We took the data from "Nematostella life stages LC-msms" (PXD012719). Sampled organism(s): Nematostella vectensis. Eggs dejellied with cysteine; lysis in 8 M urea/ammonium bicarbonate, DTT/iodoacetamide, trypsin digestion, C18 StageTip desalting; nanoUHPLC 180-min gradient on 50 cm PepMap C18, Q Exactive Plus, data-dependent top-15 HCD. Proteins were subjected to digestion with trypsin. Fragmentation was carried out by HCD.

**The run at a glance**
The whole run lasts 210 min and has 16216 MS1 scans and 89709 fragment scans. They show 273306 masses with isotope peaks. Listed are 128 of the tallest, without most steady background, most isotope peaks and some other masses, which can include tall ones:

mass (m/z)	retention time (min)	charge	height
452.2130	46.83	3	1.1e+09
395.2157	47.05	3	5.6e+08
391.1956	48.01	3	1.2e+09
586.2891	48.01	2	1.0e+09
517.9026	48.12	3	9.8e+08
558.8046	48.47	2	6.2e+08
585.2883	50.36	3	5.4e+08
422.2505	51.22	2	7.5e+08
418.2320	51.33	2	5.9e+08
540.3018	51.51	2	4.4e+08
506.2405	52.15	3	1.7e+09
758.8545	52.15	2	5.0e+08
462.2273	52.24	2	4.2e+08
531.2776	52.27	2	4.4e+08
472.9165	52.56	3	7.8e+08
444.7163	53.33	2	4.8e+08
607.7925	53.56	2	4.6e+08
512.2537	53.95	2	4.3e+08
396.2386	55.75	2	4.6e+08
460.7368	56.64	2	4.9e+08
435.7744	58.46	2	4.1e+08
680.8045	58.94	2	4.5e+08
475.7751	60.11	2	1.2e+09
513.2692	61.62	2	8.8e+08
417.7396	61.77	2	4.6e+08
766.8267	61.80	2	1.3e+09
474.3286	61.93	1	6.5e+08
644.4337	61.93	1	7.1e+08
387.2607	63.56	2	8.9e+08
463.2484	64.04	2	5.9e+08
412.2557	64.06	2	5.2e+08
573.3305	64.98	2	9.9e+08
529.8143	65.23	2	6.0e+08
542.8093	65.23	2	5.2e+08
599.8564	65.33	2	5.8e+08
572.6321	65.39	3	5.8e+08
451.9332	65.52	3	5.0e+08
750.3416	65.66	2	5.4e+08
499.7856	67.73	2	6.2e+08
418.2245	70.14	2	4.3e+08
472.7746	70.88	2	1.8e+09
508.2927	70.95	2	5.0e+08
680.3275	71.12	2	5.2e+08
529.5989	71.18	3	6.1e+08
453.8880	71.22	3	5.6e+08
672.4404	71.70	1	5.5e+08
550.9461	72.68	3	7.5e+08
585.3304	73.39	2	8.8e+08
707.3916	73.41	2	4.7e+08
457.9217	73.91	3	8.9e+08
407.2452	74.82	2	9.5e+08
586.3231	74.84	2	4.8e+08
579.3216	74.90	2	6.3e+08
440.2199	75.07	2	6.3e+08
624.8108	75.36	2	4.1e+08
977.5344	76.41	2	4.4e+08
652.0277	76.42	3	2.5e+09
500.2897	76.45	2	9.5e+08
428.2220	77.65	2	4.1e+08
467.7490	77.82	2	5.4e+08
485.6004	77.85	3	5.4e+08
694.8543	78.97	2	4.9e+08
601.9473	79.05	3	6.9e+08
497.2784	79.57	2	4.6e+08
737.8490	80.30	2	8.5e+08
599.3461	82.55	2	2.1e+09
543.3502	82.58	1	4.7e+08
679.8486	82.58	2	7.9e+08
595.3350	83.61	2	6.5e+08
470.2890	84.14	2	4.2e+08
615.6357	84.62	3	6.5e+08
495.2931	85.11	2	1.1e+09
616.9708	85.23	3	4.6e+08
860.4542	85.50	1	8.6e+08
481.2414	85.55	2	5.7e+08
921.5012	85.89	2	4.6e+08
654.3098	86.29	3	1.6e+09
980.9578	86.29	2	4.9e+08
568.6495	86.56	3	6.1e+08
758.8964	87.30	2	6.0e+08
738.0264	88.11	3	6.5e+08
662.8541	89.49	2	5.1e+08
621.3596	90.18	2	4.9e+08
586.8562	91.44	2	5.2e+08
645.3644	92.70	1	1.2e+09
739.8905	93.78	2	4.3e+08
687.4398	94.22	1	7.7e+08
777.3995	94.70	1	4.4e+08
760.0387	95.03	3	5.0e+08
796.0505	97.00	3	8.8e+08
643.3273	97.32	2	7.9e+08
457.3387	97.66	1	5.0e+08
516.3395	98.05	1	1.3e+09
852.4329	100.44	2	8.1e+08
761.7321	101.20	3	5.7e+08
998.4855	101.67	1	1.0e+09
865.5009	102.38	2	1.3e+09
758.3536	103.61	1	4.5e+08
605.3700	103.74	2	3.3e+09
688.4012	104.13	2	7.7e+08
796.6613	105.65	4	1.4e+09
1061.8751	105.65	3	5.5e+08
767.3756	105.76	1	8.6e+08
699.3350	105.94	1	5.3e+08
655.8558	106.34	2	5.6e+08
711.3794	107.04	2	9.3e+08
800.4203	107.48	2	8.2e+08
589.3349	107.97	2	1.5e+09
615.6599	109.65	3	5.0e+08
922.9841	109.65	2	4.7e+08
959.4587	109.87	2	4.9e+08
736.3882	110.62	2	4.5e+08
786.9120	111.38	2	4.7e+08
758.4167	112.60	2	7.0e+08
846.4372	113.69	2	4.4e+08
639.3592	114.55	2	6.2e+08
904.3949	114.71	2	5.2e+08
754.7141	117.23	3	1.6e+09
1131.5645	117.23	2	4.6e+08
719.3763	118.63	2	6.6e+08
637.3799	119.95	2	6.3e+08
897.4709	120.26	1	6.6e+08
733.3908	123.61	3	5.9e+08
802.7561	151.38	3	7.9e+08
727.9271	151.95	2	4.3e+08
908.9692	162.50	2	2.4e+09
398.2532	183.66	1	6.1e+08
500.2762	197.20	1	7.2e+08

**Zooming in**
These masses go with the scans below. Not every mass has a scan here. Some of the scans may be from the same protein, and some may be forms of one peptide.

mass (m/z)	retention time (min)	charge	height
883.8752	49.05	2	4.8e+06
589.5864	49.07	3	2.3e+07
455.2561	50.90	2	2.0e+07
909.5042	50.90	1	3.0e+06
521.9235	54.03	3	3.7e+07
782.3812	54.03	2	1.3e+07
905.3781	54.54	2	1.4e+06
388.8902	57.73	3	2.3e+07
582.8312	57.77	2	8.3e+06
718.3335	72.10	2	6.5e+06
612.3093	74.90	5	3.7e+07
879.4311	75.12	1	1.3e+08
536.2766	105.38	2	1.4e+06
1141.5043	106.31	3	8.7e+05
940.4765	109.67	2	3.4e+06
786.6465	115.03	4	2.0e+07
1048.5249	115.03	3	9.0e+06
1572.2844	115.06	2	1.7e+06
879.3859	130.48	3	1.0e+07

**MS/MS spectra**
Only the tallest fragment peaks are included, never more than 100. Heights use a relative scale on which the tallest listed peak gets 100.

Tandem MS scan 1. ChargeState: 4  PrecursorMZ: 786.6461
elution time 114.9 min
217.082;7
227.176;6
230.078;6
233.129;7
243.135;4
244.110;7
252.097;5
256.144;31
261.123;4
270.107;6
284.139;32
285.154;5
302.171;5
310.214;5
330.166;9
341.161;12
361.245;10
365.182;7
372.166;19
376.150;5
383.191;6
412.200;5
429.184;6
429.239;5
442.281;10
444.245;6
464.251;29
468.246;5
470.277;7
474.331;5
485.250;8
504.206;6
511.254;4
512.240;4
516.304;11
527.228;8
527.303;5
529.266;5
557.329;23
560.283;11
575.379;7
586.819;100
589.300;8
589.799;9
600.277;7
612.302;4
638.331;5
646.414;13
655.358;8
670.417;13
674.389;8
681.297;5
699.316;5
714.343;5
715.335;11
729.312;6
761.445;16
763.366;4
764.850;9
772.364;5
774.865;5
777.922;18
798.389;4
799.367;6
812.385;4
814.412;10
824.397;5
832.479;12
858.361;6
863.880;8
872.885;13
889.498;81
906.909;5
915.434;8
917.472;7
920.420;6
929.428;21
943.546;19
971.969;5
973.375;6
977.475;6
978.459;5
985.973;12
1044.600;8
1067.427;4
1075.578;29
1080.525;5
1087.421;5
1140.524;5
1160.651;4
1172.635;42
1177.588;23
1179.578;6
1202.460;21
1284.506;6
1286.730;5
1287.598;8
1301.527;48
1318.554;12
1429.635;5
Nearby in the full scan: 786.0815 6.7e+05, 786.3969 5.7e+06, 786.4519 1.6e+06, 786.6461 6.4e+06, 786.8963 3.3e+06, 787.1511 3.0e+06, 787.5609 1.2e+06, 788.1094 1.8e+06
Top candidate: YAHLDEEDNDVKVSELIPWGADATITLK with an M+1 precursor
Posterior probability: 0.99
Competing matches: n/a
Ions assigned: 217.082 is int. SE, 227.176 is int. LI, 230.078 is int. DN, 243.135 is int. EL, 244.110 is int. WG, 256.144 is int. PW-CO, 284.139 is int. PW, 330.166 is int. SEL, 341.161 is int. PWG, 361.245 is y3+, 372.166 is b3+, 412.200 is int. PWGA, 444.245 is int. KVSE, 474.331 is y4+, 485.250 is b4+, 527.228 is int. PWGAD, 575.379 is y5+, 586.819 is y11++, 600.277 is b5+, 646.414 is y6+, 729.312 is b6+, 761.445 is y7+, 764.850 is b13++, 799.367 is b14-H2O++, 832.479 is y8+, 858.361 is b7+, 863.880 is b15-H2O++, 872.885 is b15++, 889.498 is y9+, 920.420 is b16-H2O++, 929.428 is b16++, 985.973 is b17++, 1075.578 is y10+, 1087.421 is b9+, 1172.635 is y11+, 1202.460 is b10+, 1284.506 is b11-NH3+, 1301.527 is b11+, 1429.635 is b12+

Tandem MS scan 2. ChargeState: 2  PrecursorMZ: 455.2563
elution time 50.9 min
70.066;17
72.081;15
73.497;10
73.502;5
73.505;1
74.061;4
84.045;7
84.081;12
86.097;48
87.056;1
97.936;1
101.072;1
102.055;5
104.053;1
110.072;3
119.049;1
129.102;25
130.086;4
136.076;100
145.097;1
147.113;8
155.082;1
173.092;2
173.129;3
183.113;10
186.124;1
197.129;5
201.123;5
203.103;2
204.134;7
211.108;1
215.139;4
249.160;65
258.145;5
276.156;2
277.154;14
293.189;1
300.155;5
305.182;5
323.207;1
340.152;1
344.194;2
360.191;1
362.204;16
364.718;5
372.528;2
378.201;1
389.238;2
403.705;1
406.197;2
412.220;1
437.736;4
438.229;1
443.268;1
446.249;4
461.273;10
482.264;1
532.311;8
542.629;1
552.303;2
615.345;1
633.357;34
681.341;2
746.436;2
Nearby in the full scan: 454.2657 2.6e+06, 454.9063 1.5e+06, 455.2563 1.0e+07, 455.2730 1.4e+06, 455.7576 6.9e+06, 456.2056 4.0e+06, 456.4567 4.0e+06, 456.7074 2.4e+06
Top candidate: YLTAVGTGK
Posterior probability: 0.99
Competing matches: n/a
Ions assigned: 72.081 is Imm-V, 74.061 is Imm-T, 84.081 is Imm-K-NH3, 86.097 is Imm-L/I, 129.102 is y1-H2O+, 130.086 is y1-NH3+, 136.076 is Imm-Y, 147.113 is y1+, 173.092 is y4-NH3++, 186.124 is y2-H2O+, 197.129 is int. LT-H2O, 204.134 is y2+, 215.139 is int. LT, 249.160 is a2+, 258.145 is y6-NH3++, 277.154 is b2+, 305.182 is y3+, 344.194 is y4-H2O+, 360.191 is b3-H2O+, 362.204 is y4+, 364.718 is y8-H2O++, 378.201 is b3+, 446.249 is parent-H2O++, 461.273 is y5+, 532.311 is y6+, 615.345 is y7-H2O+, 633.357 is y7+, 746.436 is y8+

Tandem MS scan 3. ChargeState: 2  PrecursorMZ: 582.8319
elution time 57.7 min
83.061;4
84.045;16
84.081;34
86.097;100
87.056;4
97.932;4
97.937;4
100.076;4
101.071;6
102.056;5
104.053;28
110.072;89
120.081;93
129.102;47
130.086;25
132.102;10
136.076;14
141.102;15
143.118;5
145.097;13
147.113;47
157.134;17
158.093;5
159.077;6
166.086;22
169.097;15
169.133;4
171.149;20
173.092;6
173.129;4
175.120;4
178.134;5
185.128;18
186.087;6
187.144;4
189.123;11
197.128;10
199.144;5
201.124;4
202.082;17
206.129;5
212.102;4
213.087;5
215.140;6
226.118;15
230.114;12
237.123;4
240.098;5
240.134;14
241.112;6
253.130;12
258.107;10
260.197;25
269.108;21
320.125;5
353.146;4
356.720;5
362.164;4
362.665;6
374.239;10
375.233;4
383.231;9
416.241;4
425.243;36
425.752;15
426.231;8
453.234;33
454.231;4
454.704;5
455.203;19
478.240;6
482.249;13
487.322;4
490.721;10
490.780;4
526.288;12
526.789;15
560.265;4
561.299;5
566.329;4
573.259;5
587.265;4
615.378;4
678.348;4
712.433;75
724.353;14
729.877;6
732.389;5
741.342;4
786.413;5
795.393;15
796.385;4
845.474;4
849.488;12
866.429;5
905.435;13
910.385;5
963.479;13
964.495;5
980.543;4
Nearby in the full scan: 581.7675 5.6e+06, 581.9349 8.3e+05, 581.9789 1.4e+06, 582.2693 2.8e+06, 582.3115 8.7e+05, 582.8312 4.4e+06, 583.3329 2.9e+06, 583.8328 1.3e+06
Top candidate: LAMHPQINLK
Posterior probability: 0.99
Competing matches: n/a
Ions assigned: 84.045 is Imm-Q-NH3, 84.081 is Imm-K-NH3, 86.097 is Imm-L/I, 87.056 is Imm-N, 101.071 is Imm-Q, 104.053 is Imm-M, 110.072 is Imm-H, 129.102 is y1-H2O+, 130.086 is y1-NH3+, 147.113 is y1+, 157.134 is a2+, 185.128 is b2+, 226.118 is int. PQ, 241.112 is int. MH-CO, 260.197 is y2+, 269.108 is int. MH, 356.720 is y6++, 374.239 is y3+, 425.243 is y7++, 453.234 is b4+, 482.249 is y8-NH3++, 487.322 is y4+, 490.780 is y8++, 526.288 is y9++, 526.789 is y9++ M+1, 566.329 is int. PQINL, 615.378 is y5+, 678.348 is b6+, 712.433 is y6+, 849.488 is y7+, 980.543 is y8+

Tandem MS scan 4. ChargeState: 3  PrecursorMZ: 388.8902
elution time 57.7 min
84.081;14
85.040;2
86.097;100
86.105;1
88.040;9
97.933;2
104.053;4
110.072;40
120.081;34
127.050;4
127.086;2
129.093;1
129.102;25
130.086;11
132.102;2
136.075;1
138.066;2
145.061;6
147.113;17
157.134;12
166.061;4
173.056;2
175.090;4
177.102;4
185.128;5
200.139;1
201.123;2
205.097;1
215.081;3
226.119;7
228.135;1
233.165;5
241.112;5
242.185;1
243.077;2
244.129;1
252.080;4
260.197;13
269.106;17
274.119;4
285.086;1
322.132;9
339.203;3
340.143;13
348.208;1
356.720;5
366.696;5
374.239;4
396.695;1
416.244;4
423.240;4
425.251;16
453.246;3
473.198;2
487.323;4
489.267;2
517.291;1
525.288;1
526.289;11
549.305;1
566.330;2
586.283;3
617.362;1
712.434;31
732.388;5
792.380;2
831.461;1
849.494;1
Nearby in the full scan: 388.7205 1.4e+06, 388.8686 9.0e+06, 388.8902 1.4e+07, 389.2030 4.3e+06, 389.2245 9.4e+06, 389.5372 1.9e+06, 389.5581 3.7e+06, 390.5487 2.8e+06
Same neutral mass as scan 3, in a different charge state and at about the same time. The peaks in common include scan 3's y2+, y3+, y4+, y6+, y6++, y7+, y7++ and y9++.
Top candidate: LAMHPQINLK
Posterior probability: 0.99
Competing matches: n/a
Ions assigned: 84.081 is Imm-K-NH3, 86.097 is Imm-L/I, 104.053 is Imm-M, 110.072 is Imm-H, 129.102 is y1-H2O+, 130.086 is y1-NH3+, 147.113 is y1+, 157.134 is a2+, 185.128 is b2+, 200.139 is int. IN-CO, 226.119 is int. PQ, 228.135 is int. IN, 241.112 is int. MH-CO, 242.185 is y2-H2O+, 260.197 is y2+, 269.106 is int. MH, 339.203 is int. PQI, 340.143 is int. AMH, 348.208 is y6-NH3++, 356.720 is y6++, 374.239 is y3+, 425.251 is y7++, 453.246 is int. PQIN, 487.323 is y4+, 526.289 is y9++, 566.330 is int. PQINL, 712.434 is y6+, 849.494 is y7+

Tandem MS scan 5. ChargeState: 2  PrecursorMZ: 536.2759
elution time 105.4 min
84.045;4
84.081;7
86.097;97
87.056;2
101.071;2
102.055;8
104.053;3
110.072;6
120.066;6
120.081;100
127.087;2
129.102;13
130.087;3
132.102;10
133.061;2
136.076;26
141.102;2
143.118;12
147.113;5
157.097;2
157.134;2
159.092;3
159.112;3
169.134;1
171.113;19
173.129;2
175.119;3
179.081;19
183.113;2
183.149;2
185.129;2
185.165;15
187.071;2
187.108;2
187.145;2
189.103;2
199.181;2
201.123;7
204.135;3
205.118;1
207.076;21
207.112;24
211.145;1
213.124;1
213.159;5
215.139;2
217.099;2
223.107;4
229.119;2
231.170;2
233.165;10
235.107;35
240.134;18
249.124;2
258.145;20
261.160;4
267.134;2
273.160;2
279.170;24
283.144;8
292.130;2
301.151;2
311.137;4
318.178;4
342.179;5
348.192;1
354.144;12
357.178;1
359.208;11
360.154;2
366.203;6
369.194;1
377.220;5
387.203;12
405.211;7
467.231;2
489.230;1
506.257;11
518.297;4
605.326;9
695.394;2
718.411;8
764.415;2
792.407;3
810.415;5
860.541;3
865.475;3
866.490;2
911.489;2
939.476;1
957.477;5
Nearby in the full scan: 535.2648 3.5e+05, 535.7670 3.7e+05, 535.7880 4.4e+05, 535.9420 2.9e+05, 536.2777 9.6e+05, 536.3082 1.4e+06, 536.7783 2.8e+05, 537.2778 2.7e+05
Top candidate: [Carbamyl]-YFLVTSNGK
Posterior probability: 0.90
Competing matches: n/a
Ions assigned: 84.081 is Imm-K-NH3, 86.097 is Imm-L/I, 87.056 is Imm-N, 120.081 is Imm-F, 129.102 is y1-H2O+, 130.087 is y1-NH3+, 136.076 is Imm-Y, 147.113 is y1+, 173.129 is int. VT-CO, 179.081 is a1+, 183.113 is int. VT-H2O, 185.165 is int. LV-CO, 187.108 is y2-NH3+, 201.123 is int. VT, 204.135 is y2+, 207.076 is b1+, 213.159 is int. LV, 233.165 is int. FL-CO, 261.160 is int. FL, 301.151 is y3-NH3+, 318.178 is y3+, 354.144 is b2+, 360.154 is int. TSNG, 387.203 is y4-H2O+, 405.211 is y4+, 467.231 is b3+, 489.230 is y5-NH3+, 506.257 is y5+, 605.326 is y6+, 718.411 is y7+, 865.475 is y8+

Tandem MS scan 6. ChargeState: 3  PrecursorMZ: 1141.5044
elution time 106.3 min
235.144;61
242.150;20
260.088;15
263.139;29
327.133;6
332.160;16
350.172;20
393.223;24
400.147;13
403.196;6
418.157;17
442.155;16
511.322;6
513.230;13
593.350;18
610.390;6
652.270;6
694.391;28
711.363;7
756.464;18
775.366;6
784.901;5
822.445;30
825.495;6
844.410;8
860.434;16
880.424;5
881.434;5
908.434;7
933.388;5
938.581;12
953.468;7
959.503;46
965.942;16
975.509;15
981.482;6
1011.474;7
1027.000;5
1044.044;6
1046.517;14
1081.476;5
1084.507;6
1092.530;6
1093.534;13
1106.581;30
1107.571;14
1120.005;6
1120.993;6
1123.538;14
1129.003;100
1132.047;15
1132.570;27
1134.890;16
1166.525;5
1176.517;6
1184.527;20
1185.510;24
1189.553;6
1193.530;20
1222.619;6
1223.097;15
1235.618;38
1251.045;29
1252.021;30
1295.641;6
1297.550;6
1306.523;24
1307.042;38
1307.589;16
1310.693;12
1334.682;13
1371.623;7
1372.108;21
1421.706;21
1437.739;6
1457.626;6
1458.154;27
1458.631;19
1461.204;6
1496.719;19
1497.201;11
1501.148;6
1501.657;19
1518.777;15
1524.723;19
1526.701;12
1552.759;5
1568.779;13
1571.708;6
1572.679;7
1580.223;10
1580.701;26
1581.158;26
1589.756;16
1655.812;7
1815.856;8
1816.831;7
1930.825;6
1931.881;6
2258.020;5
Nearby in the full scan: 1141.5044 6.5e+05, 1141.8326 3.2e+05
Top candidate: YVSASGDLQDEPNDDC[Carbamidomethyl]SFSVEFHQTSIAFR with an M+1 precursor
Posterior probability: 0.99
Competing matches: n/a
Ions assigned: 235.144 is a2+, 242.150 is int. LQ, 260.088 is int. SGD, 263.139 is b2+, 327.133 is int. PND, 332.160 is b3-H2O+, 350.172 is b3+, 393.223 is y3+, 403.196 is b4-H2O+, 442.155 is int. PNDD, 593.350 is y5+, 694.391 is y6+, 711.363 is y12++, 775.366 is b8-H2O+, 784.901 is y13++, 822.445 is y7+, 908.434 is y15++, 959.503 is y8+, 965.942 is y16++, 1106.581 is y9+, 1120.005 is y19-H2O++, 1129.003 is y19++, 1184.527 is y20-H2O++, 1193.530 is y20++, 1235.618 is y10+, 1251.045 is y21++, 1334.682 is y11+, 1371.623 is y23++, 1421.706 is y12+, 1457.626 is y25++, 1501.148 is y26++, 1501.657 is y26++ M+1, 1568.779 is y13+, 1655.812 is y14+, 1815.856 is y15+

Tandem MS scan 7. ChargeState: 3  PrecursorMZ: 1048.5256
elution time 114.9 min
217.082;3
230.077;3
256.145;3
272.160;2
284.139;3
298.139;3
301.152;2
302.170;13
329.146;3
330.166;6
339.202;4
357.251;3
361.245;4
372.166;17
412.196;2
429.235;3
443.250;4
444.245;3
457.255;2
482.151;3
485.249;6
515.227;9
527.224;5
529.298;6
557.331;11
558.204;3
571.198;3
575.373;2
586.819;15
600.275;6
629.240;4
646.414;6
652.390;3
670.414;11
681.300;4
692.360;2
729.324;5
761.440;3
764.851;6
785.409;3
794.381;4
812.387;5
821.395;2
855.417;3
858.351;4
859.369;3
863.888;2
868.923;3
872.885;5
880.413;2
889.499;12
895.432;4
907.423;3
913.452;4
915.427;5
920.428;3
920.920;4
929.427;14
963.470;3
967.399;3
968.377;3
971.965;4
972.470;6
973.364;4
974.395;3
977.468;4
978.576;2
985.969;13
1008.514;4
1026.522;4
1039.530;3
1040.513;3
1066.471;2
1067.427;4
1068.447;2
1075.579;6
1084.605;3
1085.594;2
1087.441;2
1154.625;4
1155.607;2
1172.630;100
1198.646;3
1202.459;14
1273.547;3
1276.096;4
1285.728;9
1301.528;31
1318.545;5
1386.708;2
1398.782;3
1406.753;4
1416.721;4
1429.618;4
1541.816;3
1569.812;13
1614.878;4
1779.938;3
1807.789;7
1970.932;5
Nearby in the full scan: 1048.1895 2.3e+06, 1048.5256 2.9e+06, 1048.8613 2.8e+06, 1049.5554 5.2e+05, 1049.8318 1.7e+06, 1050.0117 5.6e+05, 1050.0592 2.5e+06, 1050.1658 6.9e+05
Top candidate: YAHLDEEDNDVKVSELIPWGADATITLK with an M+1 precursor
Posterior probability: 0.99
Competing matches: n/a
Ions assigned: 217.082 is int. SE, 230.077 is int. DN, 256.145 is int. PW-CO, 284.139 is int. PW, 329.146 is int. NDV, 330.166 is int. SEL, 361.245 is y3+, 372.166 is b3+, 412.196 is int. PWGA, 429.235 is int. VSEL, 443.250 is int. SELI, 444.245 is int. KVSE, 457.255 is a4+, 485.249 is b4+, 527.224 is int. PWGAD, 575.373 is y5+, 586.819 is y11++, 600.275 is b5+, 646.414 is y6+, 729.324 is b6+, 761.440 is y7+, 764.851 is b13++, 863.888 is b15-H2O++, 872.885 is b15++, 889.499 is y9+, 920.428 is b16-H2O++, 920.920 is b16-NH3++, 929.427 is b16++, 977.468 is b17-NH3++, 985.969 is b17++, 1075.579 is y10+, 1085.594 is y20++, 1087.441 is b9+, 1154.625 is y11-H2O+, 1155.607 is y11-NH3+, 1172.630 is y11+, 1202.459 is b10+, 1276.096 is b23-NH3++, 1285.728 is y12+, 1301.528 is b11+, 1429.618 is b12+, 1614.878 is y15+, 1970.932 is b17+

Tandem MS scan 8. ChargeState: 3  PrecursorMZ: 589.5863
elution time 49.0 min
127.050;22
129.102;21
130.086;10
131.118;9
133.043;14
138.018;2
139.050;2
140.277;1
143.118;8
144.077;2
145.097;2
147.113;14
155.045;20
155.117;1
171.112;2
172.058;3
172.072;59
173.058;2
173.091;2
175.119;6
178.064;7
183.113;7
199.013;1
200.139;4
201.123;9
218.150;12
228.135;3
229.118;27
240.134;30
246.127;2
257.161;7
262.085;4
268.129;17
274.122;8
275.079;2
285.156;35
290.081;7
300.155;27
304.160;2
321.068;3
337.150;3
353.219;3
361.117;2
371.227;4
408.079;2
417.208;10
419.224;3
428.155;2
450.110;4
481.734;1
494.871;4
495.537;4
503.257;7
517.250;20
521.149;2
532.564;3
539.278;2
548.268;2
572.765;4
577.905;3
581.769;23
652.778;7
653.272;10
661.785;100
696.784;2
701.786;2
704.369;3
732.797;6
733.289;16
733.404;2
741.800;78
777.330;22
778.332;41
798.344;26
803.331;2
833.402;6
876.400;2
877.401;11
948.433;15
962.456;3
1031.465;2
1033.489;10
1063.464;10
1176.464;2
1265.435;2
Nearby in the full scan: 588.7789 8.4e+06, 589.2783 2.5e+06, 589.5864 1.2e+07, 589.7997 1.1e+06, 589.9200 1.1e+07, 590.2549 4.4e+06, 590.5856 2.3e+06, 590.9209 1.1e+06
Top candidate: GNLC[Carbamidomethyl]C[Carbamidomethyl]EAEERESNAK
Posterior probability: 0.99
Competing matches: n/a
Ions assigned: 129.102 is y1-H2O+, 130.086 is y1-NH3+, 133.043 is Imm-C(cam), 144.077 is a2+, 147.113 is y1+, 155.045 is b2-NH3+, 172.072 is b2+, 200.139 is y2-H2O+, 201.123 is y2-NH3+, 218.150 is y2+, 228.135 is int. NL, 246.127 is int. LC[Carbamidomethyl]-CO, 257.161 is a3+, 262.085 is int. C[Carbamidomethyl]E-CO, 268.129 is b3-NH3+, 274.122 is int. LC[Carbamidomethyl], 285.156 is b3+, 290.081 is int. C[Carbamidomethyl]E, 321.068 is int. C[Carbamidomethyl]C[Carbamidomethyl], 361.117 is int. C[Carbamidomethyl]EA, 417.208 is y7++, 419.224 is y4+, 428.155 is b4-NH3+, 450.110 is int. C[Carbamidomethyl]C[Carbamidomethyl]E, 481.734 is y8++, 494.871 is y12+++, 517.250 is y9++, 521.149 is int. C[Carbamidomethyl]C[Carbamidomethyl]EA, 532.564 is y13+++, 548.268 is y5+, 572.765 is y10-H2O++, 581.769 is y10++, 652.778 is y11-H2O++, 653.272 is y11-NH3++, 661.785 is y11++, 704.369 is y6+, 732.797 is y12-H2O++, 733.289 is y12-NH3++, 741.800 is y12++, 798.344 is y13++, 833.402 is y7+, 962.456 is y8+, 1033.489 is y9+

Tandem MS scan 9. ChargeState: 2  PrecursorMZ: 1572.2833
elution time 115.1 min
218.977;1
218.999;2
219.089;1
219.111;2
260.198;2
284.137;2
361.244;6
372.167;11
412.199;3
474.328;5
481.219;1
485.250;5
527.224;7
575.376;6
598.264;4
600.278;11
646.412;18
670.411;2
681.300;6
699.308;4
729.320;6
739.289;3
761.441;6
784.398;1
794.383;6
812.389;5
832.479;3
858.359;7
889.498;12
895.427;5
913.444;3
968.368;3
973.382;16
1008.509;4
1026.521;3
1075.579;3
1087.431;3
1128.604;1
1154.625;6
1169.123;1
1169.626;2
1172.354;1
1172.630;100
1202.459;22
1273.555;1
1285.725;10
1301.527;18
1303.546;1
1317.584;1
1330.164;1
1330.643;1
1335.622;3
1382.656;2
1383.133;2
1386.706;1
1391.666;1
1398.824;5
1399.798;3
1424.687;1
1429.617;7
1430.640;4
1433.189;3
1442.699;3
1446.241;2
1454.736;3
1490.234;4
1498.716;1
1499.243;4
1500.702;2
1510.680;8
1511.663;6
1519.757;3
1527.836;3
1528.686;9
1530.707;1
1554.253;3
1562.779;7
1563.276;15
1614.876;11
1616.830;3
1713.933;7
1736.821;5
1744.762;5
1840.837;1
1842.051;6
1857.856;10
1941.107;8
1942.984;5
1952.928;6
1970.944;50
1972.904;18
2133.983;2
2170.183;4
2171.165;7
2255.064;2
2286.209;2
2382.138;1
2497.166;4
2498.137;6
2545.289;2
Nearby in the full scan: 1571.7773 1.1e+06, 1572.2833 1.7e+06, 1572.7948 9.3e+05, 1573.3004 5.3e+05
Top candidate: YAHLDEEDNDVKVSELIPWGADATITLK with an M+1 precursor
Posterior probability: 0.99
Competing matches: n/a
Ions assigned: 260.198 is y2+, 284.137 is int. PW, 361.244 is y3+, 372.167 is b3+, 412.199 is int. PWGA, 474.328 is y4+, 485.250 is b4+, 527.224 is int. PWGAD, 575.376 is y5+, 598.264 is int. PWGADA, 600.278 is b5+, 646.412 is y6+, 729.320 is b6+, 761.441 is y7+, 832.479 is y8+, 858.359 is b7+, 889.498 is y9+, 973.382 is b8+, 1075.579 is y10+, 1087.431 is b9+, 1154.625 is y11-H2O+, 1172.630 is y11+, 1202.459 is b10+, 1285.725 is y12+, 1301.527 is b11+, 1382.656 is b25-H2O++, 1383.133 is b25-NH3++, 1391.666 is b25++, 1429.617 is b12+, 1433.189 is b26-H2O++, 1454.736 is y26++, 1490.234 is y27++, 1498.716 is b27++, 1500.702 is a13+, 1510.680 is b13-H2O+, 1511.663 is b13-NH3+, 1527.836 is y14+, 1528.686 is b13+, 1562.779 is parent-H2O++, 1563.276 is parent-NH3++, 1614.876 is y15+, 1713.933 is y16+, 1744.762 is b15+, 1840.837 is b16-NH3+, 1842.051 is y17+, 1857.856 is b16+, 1941.107 is y18+, 1952.928 is b17-H2O+, 1970.944 is b17+, 2170.183 is y20+, 2382.138 is b21+, 2497.166 is b22+

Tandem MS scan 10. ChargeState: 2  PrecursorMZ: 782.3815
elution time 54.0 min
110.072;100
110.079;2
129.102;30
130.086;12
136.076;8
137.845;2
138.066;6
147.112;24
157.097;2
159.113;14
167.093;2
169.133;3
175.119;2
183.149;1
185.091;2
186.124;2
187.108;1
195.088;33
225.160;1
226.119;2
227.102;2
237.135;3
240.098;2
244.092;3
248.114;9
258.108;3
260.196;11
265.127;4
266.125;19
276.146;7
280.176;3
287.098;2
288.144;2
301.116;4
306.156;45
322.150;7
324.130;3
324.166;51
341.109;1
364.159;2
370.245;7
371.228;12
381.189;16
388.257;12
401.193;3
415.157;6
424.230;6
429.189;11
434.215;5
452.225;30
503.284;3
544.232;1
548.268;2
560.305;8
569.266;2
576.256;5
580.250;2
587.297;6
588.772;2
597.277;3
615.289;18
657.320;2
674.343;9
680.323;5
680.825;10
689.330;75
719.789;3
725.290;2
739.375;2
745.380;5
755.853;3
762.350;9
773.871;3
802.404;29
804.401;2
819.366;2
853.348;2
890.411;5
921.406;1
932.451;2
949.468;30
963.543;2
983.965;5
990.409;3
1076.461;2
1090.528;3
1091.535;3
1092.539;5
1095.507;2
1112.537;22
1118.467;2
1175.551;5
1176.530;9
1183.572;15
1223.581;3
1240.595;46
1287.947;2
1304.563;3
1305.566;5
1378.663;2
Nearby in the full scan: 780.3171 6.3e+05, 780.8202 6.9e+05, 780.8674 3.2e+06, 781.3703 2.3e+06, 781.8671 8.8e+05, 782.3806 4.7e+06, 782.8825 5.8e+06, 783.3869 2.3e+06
Top candidate: SVHGAYFGANGDQLK
Posterior probability: 0.99
Competing matches: n/a
Ions assigned: 110.072 is Imm-H, 129.102 is y1-H2O+, 130.086 is y1-NH3+, 136.076 is Imm-Y, 147.112 is y1+, 159.113 is a2+, 167.093 is int. HG-CO, 187.108 is b2+, 195.088 is int. HG, 237.135 is int. VH, 244.092 is int. DQ, 260.196 is y2+, 266.125 is int. HGA, 287.098 is int. NGD, 301.116 is int. GDQ, 306.156 is b3-H2O+, 324.166 is b3+, 370.245 is y3-H2O+, 371.228 is y3-NH3+, 381.189 is b4+, 388.257 is y3+, 401.193 is b8-H2O++, 415.157 is int. NGDQ, 424.230 is a5+, 429.189 is int. HGAY, 434.215 is b5-H2O+, 452.225 is b5+, 503.284 is y4+, 548.268 is y10-NH3++, 560.305 is y5+, 580.250 is b12-NH3++, 587.297 is a6+, 597.277 is b6-H2O+, 615.289 is b6+, 657.320 is y6-NH3+, 674.343 is y6+, 680.323 is y13-H2O++, 680.825 is y13-NH3++, 689.330 is y13++, 745.380 is y7+, 762.350 is b7+, 773.871 is parent-NH3++, 802.404 is y8+, 819.366 is b8+, 890.411 is b9+, 932.451 is y9-NH3+, 949.468 is y9+, 1095.507 is y10-NH3+, 1112.537 is y10+, 1183.572 is y11+, 1223.581 is y12-NH3+, 1240.595 is y12+, 1304.563 is b13+

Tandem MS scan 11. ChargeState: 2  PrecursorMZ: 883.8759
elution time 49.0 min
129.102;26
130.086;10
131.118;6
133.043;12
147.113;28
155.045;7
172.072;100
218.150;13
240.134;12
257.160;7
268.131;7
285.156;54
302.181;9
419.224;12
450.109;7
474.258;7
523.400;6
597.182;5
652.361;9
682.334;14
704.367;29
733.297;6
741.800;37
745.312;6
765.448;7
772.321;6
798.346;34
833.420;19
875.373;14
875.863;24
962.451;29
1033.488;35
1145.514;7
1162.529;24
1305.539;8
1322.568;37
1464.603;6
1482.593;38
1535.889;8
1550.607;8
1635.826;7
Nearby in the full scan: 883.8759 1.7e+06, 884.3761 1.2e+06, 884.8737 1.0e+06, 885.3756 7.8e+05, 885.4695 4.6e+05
Same neutral mass as scan 8, in a different charge state and at about the same time. The peaks in common include that scan's y1+, y2+, y4+, y6+, y8+, y9+, y12++ and y13++.
Top candidate: GNLC[Carbamidomethyl]C[Carbamidomethyl]EAEERESNAK
Posterior probability: 0.99
Competing matches: n/a
Ions assigned: 129.102 is y1-H2O+, 130.086 is y1-NH3+, 133.043 is Imm-C(cam), 147.113 is y1+, 155.045 is b2-NH3+, 172.072 is b2+, 218.150 is y2+, 257.160 is a3+, 268.131 is b3-NH3+, 285.156 is b3+, 419.224 is y4+, 450.109 is int. C[Carbamidomethyl]C[Carbamidomethyl]E, 704.367 is y6+, 741.800 is y12++, 798.346 is y13++, 962.451 is y8+, 1033.488 is y9+, 1145.514 is y10-NH3+, 1162.529 is y10+, 1305.539 is y11-NH3+, 1322.568 is y11+, 1482.593 is y12+

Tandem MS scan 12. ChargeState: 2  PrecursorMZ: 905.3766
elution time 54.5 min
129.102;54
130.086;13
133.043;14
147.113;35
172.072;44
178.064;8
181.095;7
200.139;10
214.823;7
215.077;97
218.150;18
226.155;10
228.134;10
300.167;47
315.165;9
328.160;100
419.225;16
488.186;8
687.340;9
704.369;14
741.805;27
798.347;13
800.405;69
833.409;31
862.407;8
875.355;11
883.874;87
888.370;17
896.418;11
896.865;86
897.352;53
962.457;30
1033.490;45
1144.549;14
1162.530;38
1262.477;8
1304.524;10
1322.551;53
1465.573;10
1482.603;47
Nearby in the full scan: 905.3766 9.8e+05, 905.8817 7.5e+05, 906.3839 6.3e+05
Against scan 11, the neutral mass is about 43.00 Da heavier. Recurring here: scan 11's y6+, y8+, y9+, y10+, y11+, y12+, y12++ and y13++. Shifted by that mass: scan 11's b2+ to 215.077, b3+ to 328.160.
Top candidate: [Carbamyl]-GNLC[Carbamidomethyl]C[Carbamidomethyl]EAEERESNAK
Posterior probability: 0.90
Competing matches: n/a
Ions assigned: 129.102 is y1-H2O+, 130.086 is y1-NH3+, 133.043 is Imm-C(cam), 147.113 is y1+, 200.139 is y2-H2O+, 215.077 is b2+, 218.150 is y2+, 228.134 is int. NL, 300.167 is a3+, 315.165 is y3-NH3+, 328.160 is b3+, 419.225 is y4+, 488.186 is b4+, 687.340 is y6-NH3+, 704.369 is y6+, 741.805 is y12++, 798.347 is y13++, 833.409 is y7+, 896.865 is parent-NH3++, 962.457 is y8+, 1033.490 is y9+, 1162.530 is y10+, 1262.477 is b10+, 1322.551 is y11+, 1465.573 is y12-NH3+, 1482.603 is y12+

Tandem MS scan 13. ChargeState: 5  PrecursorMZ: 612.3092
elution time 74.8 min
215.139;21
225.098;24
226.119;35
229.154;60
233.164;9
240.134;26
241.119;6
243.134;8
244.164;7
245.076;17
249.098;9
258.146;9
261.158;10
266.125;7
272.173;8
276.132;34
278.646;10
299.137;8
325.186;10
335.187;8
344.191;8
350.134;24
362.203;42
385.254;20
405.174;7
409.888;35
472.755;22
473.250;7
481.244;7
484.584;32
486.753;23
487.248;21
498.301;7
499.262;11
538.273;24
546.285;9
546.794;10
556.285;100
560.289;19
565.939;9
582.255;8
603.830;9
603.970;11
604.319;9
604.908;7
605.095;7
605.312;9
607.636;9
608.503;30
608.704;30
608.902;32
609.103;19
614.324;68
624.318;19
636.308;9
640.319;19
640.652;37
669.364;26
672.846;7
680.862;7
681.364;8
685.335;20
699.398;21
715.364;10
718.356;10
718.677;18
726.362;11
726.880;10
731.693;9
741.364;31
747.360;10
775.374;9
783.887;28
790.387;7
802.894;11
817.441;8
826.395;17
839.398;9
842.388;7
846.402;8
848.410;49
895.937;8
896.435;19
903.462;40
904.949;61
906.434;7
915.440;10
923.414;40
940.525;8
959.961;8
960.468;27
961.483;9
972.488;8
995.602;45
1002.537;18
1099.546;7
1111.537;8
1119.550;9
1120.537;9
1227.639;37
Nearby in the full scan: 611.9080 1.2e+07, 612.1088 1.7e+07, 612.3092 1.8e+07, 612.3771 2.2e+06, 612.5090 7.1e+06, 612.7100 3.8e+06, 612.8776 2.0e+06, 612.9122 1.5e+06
Top candidate: KETAGKDELFQLEDSHPQVSFIGHTNK with an M+2 precursor
Posterior probability: 0.99
Competing matches: n/a
Ions assigned: 215.139 is int. EL-CO, 225.098 is int. SH, 226.119 is int. PQ, 240.134 is b2-H2O+, 241.119 is b2-NH3+, 243.134 is int. EL, 245.076 is int. DE, 258.146 is b2+, 261.158 is y2+, 276.132 is int. FQ, 278.646 is y5++, 325.186 is int. PQV, 335.187 is y6++, 344.191 is y3-H2O+, 362.203 is y3+, 409.888 is y11+++, 481.244 is y4-H2O+, 484.584 is y13+++, 486.753 is b9++, 487.248 is b5+, 499.262 is y4+, 538.273 is y5-H2O+, 556.285 is y5+, 560.289 is b10++, 565.939 is y15+++, 605.312 is y11-H2O++, 608.503 is parent-NH3^5, 608.704 is parent-NH3^5 M+1, 608.902 is parent-NH3^5 M+2, 609.103 is parent-NH3^5 M+3, 614.324 is y11++, 624.318 is b11++, 669.364 is y6+, 680.862 is b12++, 681.364 is b12++ M+1, 685.335 is b18+++, 718.356 is b19+++, 726.362 is y13++, 747.360 is b20+++, 775.374 is y14-NH3++, 783.887 is y14++, 802.894 is b14++, 839.398 is y15-H2O++, 842.388 is b8-NH3+, 846.402 is b15++, 848.410 is y15++, 895.937 is y16-H2O++, 896.435 is y16-NH3++, 903.462 is y8+, 904.949 is y16++, 906.434 is b16-NH3++, 959.961 is y17-H2O++, 960.468 is y17-NH3++, 972.488 is b9+, 1002.537 is y9+, 1111.537 is b20-H2O++, 1119.550 is b10+, 1120.537 is b20++, 1227.639 is y11+

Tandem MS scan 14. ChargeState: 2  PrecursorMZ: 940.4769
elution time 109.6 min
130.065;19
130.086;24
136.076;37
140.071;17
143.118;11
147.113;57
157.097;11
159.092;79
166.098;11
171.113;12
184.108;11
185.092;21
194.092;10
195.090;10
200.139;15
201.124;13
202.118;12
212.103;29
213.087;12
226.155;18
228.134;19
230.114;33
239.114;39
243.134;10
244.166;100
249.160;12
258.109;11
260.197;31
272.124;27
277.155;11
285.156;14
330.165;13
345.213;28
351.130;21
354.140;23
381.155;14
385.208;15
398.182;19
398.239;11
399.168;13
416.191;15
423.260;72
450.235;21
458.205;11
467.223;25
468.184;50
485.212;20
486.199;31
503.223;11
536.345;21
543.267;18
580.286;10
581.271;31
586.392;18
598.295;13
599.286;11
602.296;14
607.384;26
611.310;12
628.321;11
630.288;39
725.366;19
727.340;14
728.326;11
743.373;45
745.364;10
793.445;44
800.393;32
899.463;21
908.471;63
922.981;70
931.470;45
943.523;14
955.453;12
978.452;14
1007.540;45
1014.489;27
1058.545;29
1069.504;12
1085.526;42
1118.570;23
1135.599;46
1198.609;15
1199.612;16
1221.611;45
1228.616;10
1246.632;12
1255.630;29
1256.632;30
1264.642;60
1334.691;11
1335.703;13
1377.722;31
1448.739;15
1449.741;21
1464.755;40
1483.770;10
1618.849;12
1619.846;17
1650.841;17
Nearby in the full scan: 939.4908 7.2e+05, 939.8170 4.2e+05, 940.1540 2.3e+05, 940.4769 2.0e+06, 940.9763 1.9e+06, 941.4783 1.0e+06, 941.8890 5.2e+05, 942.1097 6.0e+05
Top candidate: QTWSLEQVDGEAIYLK
Posterior probability: 0.99
Competing matches: n/a
Ions assigned: 130.086 is y1-NH3+, 136.076 is Imm-Y, 147.113 is y1+, 159.092 is Imm-W, 200.139 is int. QV-CO, 201.124 is int. SL, 202.118 is a2+, 212.103 is b2-H2O+, 213.087 is b2-NH3+, 228.134 is int. QV, 230.114 is b2+, 243.134 is int. LE, 249.160 is int. IY-CO, 258.109 is int. EQ, 260.197 is y2+, 272.124 is int. VDG, 277.155 is int. IY, 330.165 is int. SLE, 398.182 is b3-H2O+, 399.168 is b3-NH3+, 416.191 is b3+, 423.260 is y3+, 485.212 is b4-H2O+, 486.199 is b4-NH3+, 503.223 is b4+, 536.345 is y4+, 598.295 is b5-H2O+, 599.286 is b5-NH3+, 607.384 is y5+, 727.340 is b6-H2O+, 728.326 is b6-NH3+, 793.445 is y7+, 908.471 is y8+, 931.470 is parent-H2O++, 955.453 is b8-NH3+, 1007.540 is y9+, 1069.504 is b9-H2O+, 1118.570 is y10-NH3+, 1135.599 is y10+, 1246.632 is y11-H2O+, 1264.642 is y11+, 1377.722 is y12+, 1464.755 is y13+, 1650.841 is y14+

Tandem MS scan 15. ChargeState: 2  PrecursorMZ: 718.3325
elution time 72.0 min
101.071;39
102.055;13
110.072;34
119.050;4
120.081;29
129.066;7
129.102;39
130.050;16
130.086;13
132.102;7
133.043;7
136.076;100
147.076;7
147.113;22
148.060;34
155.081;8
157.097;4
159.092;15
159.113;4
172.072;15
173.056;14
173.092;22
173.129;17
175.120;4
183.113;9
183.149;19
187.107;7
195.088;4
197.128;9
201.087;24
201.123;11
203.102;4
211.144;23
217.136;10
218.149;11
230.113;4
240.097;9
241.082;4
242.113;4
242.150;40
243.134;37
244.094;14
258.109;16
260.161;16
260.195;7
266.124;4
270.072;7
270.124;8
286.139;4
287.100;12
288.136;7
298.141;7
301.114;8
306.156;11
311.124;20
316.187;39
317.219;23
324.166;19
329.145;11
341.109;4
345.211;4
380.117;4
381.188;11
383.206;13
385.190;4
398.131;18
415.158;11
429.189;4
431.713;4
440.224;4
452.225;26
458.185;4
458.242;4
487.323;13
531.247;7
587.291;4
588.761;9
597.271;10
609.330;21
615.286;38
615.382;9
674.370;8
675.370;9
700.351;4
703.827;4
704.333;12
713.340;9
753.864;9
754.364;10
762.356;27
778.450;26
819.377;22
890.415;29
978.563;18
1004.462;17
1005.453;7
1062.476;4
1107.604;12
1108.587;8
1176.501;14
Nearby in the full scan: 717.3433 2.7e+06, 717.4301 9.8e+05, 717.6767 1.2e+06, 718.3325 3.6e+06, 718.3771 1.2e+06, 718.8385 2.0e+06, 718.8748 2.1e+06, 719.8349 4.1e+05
Relative to scan 10, this peptide measures about 128.10 Da lighter. The peaks in common include scan 10's b2+, b3+, b4+, b5+, b6+, b7+, b8+ and b9+. Moved by the same mass: that scan's y2+ to 132.102 (y1+ here), y3+ to 260.161 (y2+ here).
Top candidate: SVHGAYFGANGDQL
Posterior probability: 0.99
Competing matches: n/a
Ions assigned: 101.071 is Imm-Q, 110.072 is Imm-H, 120.081 is Imm-F, 132.102 is y1+, 136.076 is Imm-Y, 159.113 is a2+, 187.107 is b2+, 242.150 is y2-H2O+, 243.134 is y2-NH3+, 260.161 is y2+, 266.124 is int. HGA, 287.100 is int. NGD, 301.114 is int. GDQ, 306.156 is b3-H2O+, 324.166 is b3+, 381.188 is b4+, 415.158 is int. NGDQ, 429.189 is int. HGAY, 452.225 is b5+, 531.247 is b11++, 587.291 is a6+, 588.761 is b12++, 597.271 is b6-H2O+, 615.286 is b6+, 762.356 is b7+, 819.377 is b8+, 890.415 is b9+, 1004.462 is b10+, 1176.501 is b12+

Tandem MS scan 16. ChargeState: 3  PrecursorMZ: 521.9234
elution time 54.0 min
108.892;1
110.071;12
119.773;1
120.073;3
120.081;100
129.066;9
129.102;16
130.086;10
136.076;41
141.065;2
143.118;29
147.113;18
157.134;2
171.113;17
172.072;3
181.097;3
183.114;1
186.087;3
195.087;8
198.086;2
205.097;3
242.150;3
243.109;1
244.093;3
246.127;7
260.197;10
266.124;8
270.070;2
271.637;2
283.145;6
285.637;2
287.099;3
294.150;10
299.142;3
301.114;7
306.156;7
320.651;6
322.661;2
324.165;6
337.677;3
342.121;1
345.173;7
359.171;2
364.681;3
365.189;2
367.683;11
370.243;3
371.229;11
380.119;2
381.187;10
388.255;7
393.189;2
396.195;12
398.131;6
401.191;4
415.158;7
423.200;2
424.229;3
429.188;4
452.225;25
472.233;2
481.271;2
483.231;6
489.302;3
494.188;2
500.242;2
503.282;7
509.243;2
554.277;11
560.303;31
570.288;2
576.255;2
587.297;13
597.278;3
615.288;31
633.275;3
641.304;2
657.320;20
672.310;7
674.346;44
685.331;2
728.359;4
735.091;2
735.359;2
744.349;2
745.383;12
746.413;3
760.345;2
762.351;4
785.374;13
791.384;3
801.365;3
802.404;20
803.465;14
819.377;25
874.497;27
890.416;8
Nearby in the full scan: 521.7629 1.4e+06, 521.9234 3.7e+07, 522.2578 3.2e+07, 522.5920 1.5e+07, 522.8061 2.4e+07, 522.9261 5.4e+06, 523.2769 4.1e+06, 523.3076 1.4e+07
The same neutral mass as scan 10, in a different charge state and at about the same time. The peaks in common include scan 10's y1+, y2+, y3+, y4+, y5+, y6+, y7+ and y8+.
Top candidate: SVHGAYFGANGDQLK
Posterior probability: 0.99
Competing matches: n/a
Ions assigned: 110.071 is Imm-H, 120.081 is Imm-F, 129.066 is int. GA, 129.102 is y1-H2O+, 130.086 is y1-NH3+, 136.076 is Imm-Y, 147.113 is y1+, 172.072 is int. NG, 186.087 is int. AN, 195.087 is int. HG, 205.097 is int. FG, 243.109 is int. GAN, 244.093 is int. DQ, 260.197 is y2+, 266.124 is int. HGA, 287.099 is int. NGD, 299.142 is b6-H2O++, 301.114 is int. GDQ, 306.156 is b3-H2O+, 324.165 is b3+, 337.677 is y6++, 364.681 is y7-NH3++, 370.243 is y3-H2O+, 371.229 is y3-NH3+, 381.187 is b4+, 388.255 is y3+, 393.189 is y8-NH3++, 401.191 is b8-H2O++, 415.158 is int. NGDQ, 424.229 is a5+, 429.188 is int. HGAY, 452.225 is b5+, 503.282 is y4+, 560.303 is y5+, 587.297 is a6+, 597.278 is b6-H2O+, 615.288 is b6+, 657.320 is y6-NH3+, 674.346 is y6+, 728.359 is y7-NH3+, 744.349 is b7-H2O+, 745.383 is y7+, 762.351 is b7+, 785.374 is y8-NH3+, 791.384 is a8+, 801.365 is b8-H2O+, 802.404 is y8+, 819.377 is b8+, 890.416 is b9+
Likely also present: AVAGGSILQTK, charge 2, m/z 522.81; its peaks: 171.113 is b2+, 242.150 is b3+, 489.302 is y4+, 803.465 is y8+, 874.497 is y9+

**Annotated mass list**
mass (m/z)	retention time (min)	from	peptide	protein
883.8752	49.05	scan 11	GNLC[Carbamidomethyl]C[Carbamidomethyl]EAEERESNAK	Fascin (A7RUD3)
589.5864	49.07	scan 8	GNLC[Carbamidomethyl]C[Carbamidomethyl]EAEERESNAK	Fascin (A7RUD3)
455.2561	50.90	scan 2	YLTAVGTGK	Fascin (A7RUD3)
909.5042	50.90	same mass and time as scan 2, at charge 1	YLTAVGTGK	Fascin (A7RUD3)
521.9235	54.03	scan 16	SVHGAYFGANGDQLK	Fascin (A7RUD3)
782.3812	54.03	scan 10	SVHGAYFGANGDQLK	Fascin (A7RUD3)
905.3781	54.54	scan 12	[Carbamyl]-GNLC[Carbamidomethyl]C[Carbamidomethyl]EAEERESNAK	Fascin (A7RUD3)
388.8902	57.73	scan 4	LAMHPQINLK	Fascin (A7RUD3)
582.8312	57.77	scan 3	LAMHPQINLK	Fascin (A7RUD3)
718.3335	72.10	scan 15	SVHGAYFGANGDQL	Fascin (A7RUD3)
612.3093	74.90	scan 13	KETAGKDELFQLEDSHPQVSFIGHTNK with an M+2 precursor	Fascin (A7RUD3)
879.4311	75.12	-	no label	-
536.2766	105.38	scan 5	[Carbamyl]-YFLVTSNGK	Fascin (A7RUD3)
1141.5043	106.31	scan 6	YVSASGDLQDEPNDDC[Carbamidomethyl]SFSVEFHQTSIAFR with an M+1 precursor	Fascin (A7RUD3)
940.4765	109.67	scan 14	QTWSLEQVDGEAIYLK	Fascin (A7RUD3)
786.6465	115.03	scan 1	YAHLDEEDNDVKVSELIPWGADATITLK with an M+1 precursor	Fascin (A7RUD3)
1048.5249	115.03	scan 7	YAHLDEEDNDVKVSELIPWGADATITLK with an M+1 precursor	Fascin (A7RUD3)
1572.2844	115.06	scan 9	YAHLDEEDNDVKVSELIPWGADATITLK with an M+1 precursor	Fascin (A7RUD3)
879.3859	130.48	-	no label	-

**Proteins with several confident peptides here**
- Scans 1, 2, 3, 4, 5, 6, 7, 8, 9, 10, 11, 12, 13, 14, 15 and 16: 10 peptides of Fascin (NEMVEDRAFT_v1g182068, A7RUD3). These scans cover residues 40-55, 68-82, 96-110, 125-134, 141-168, 174-212, 218-226 and 231-257 of its 488 residues.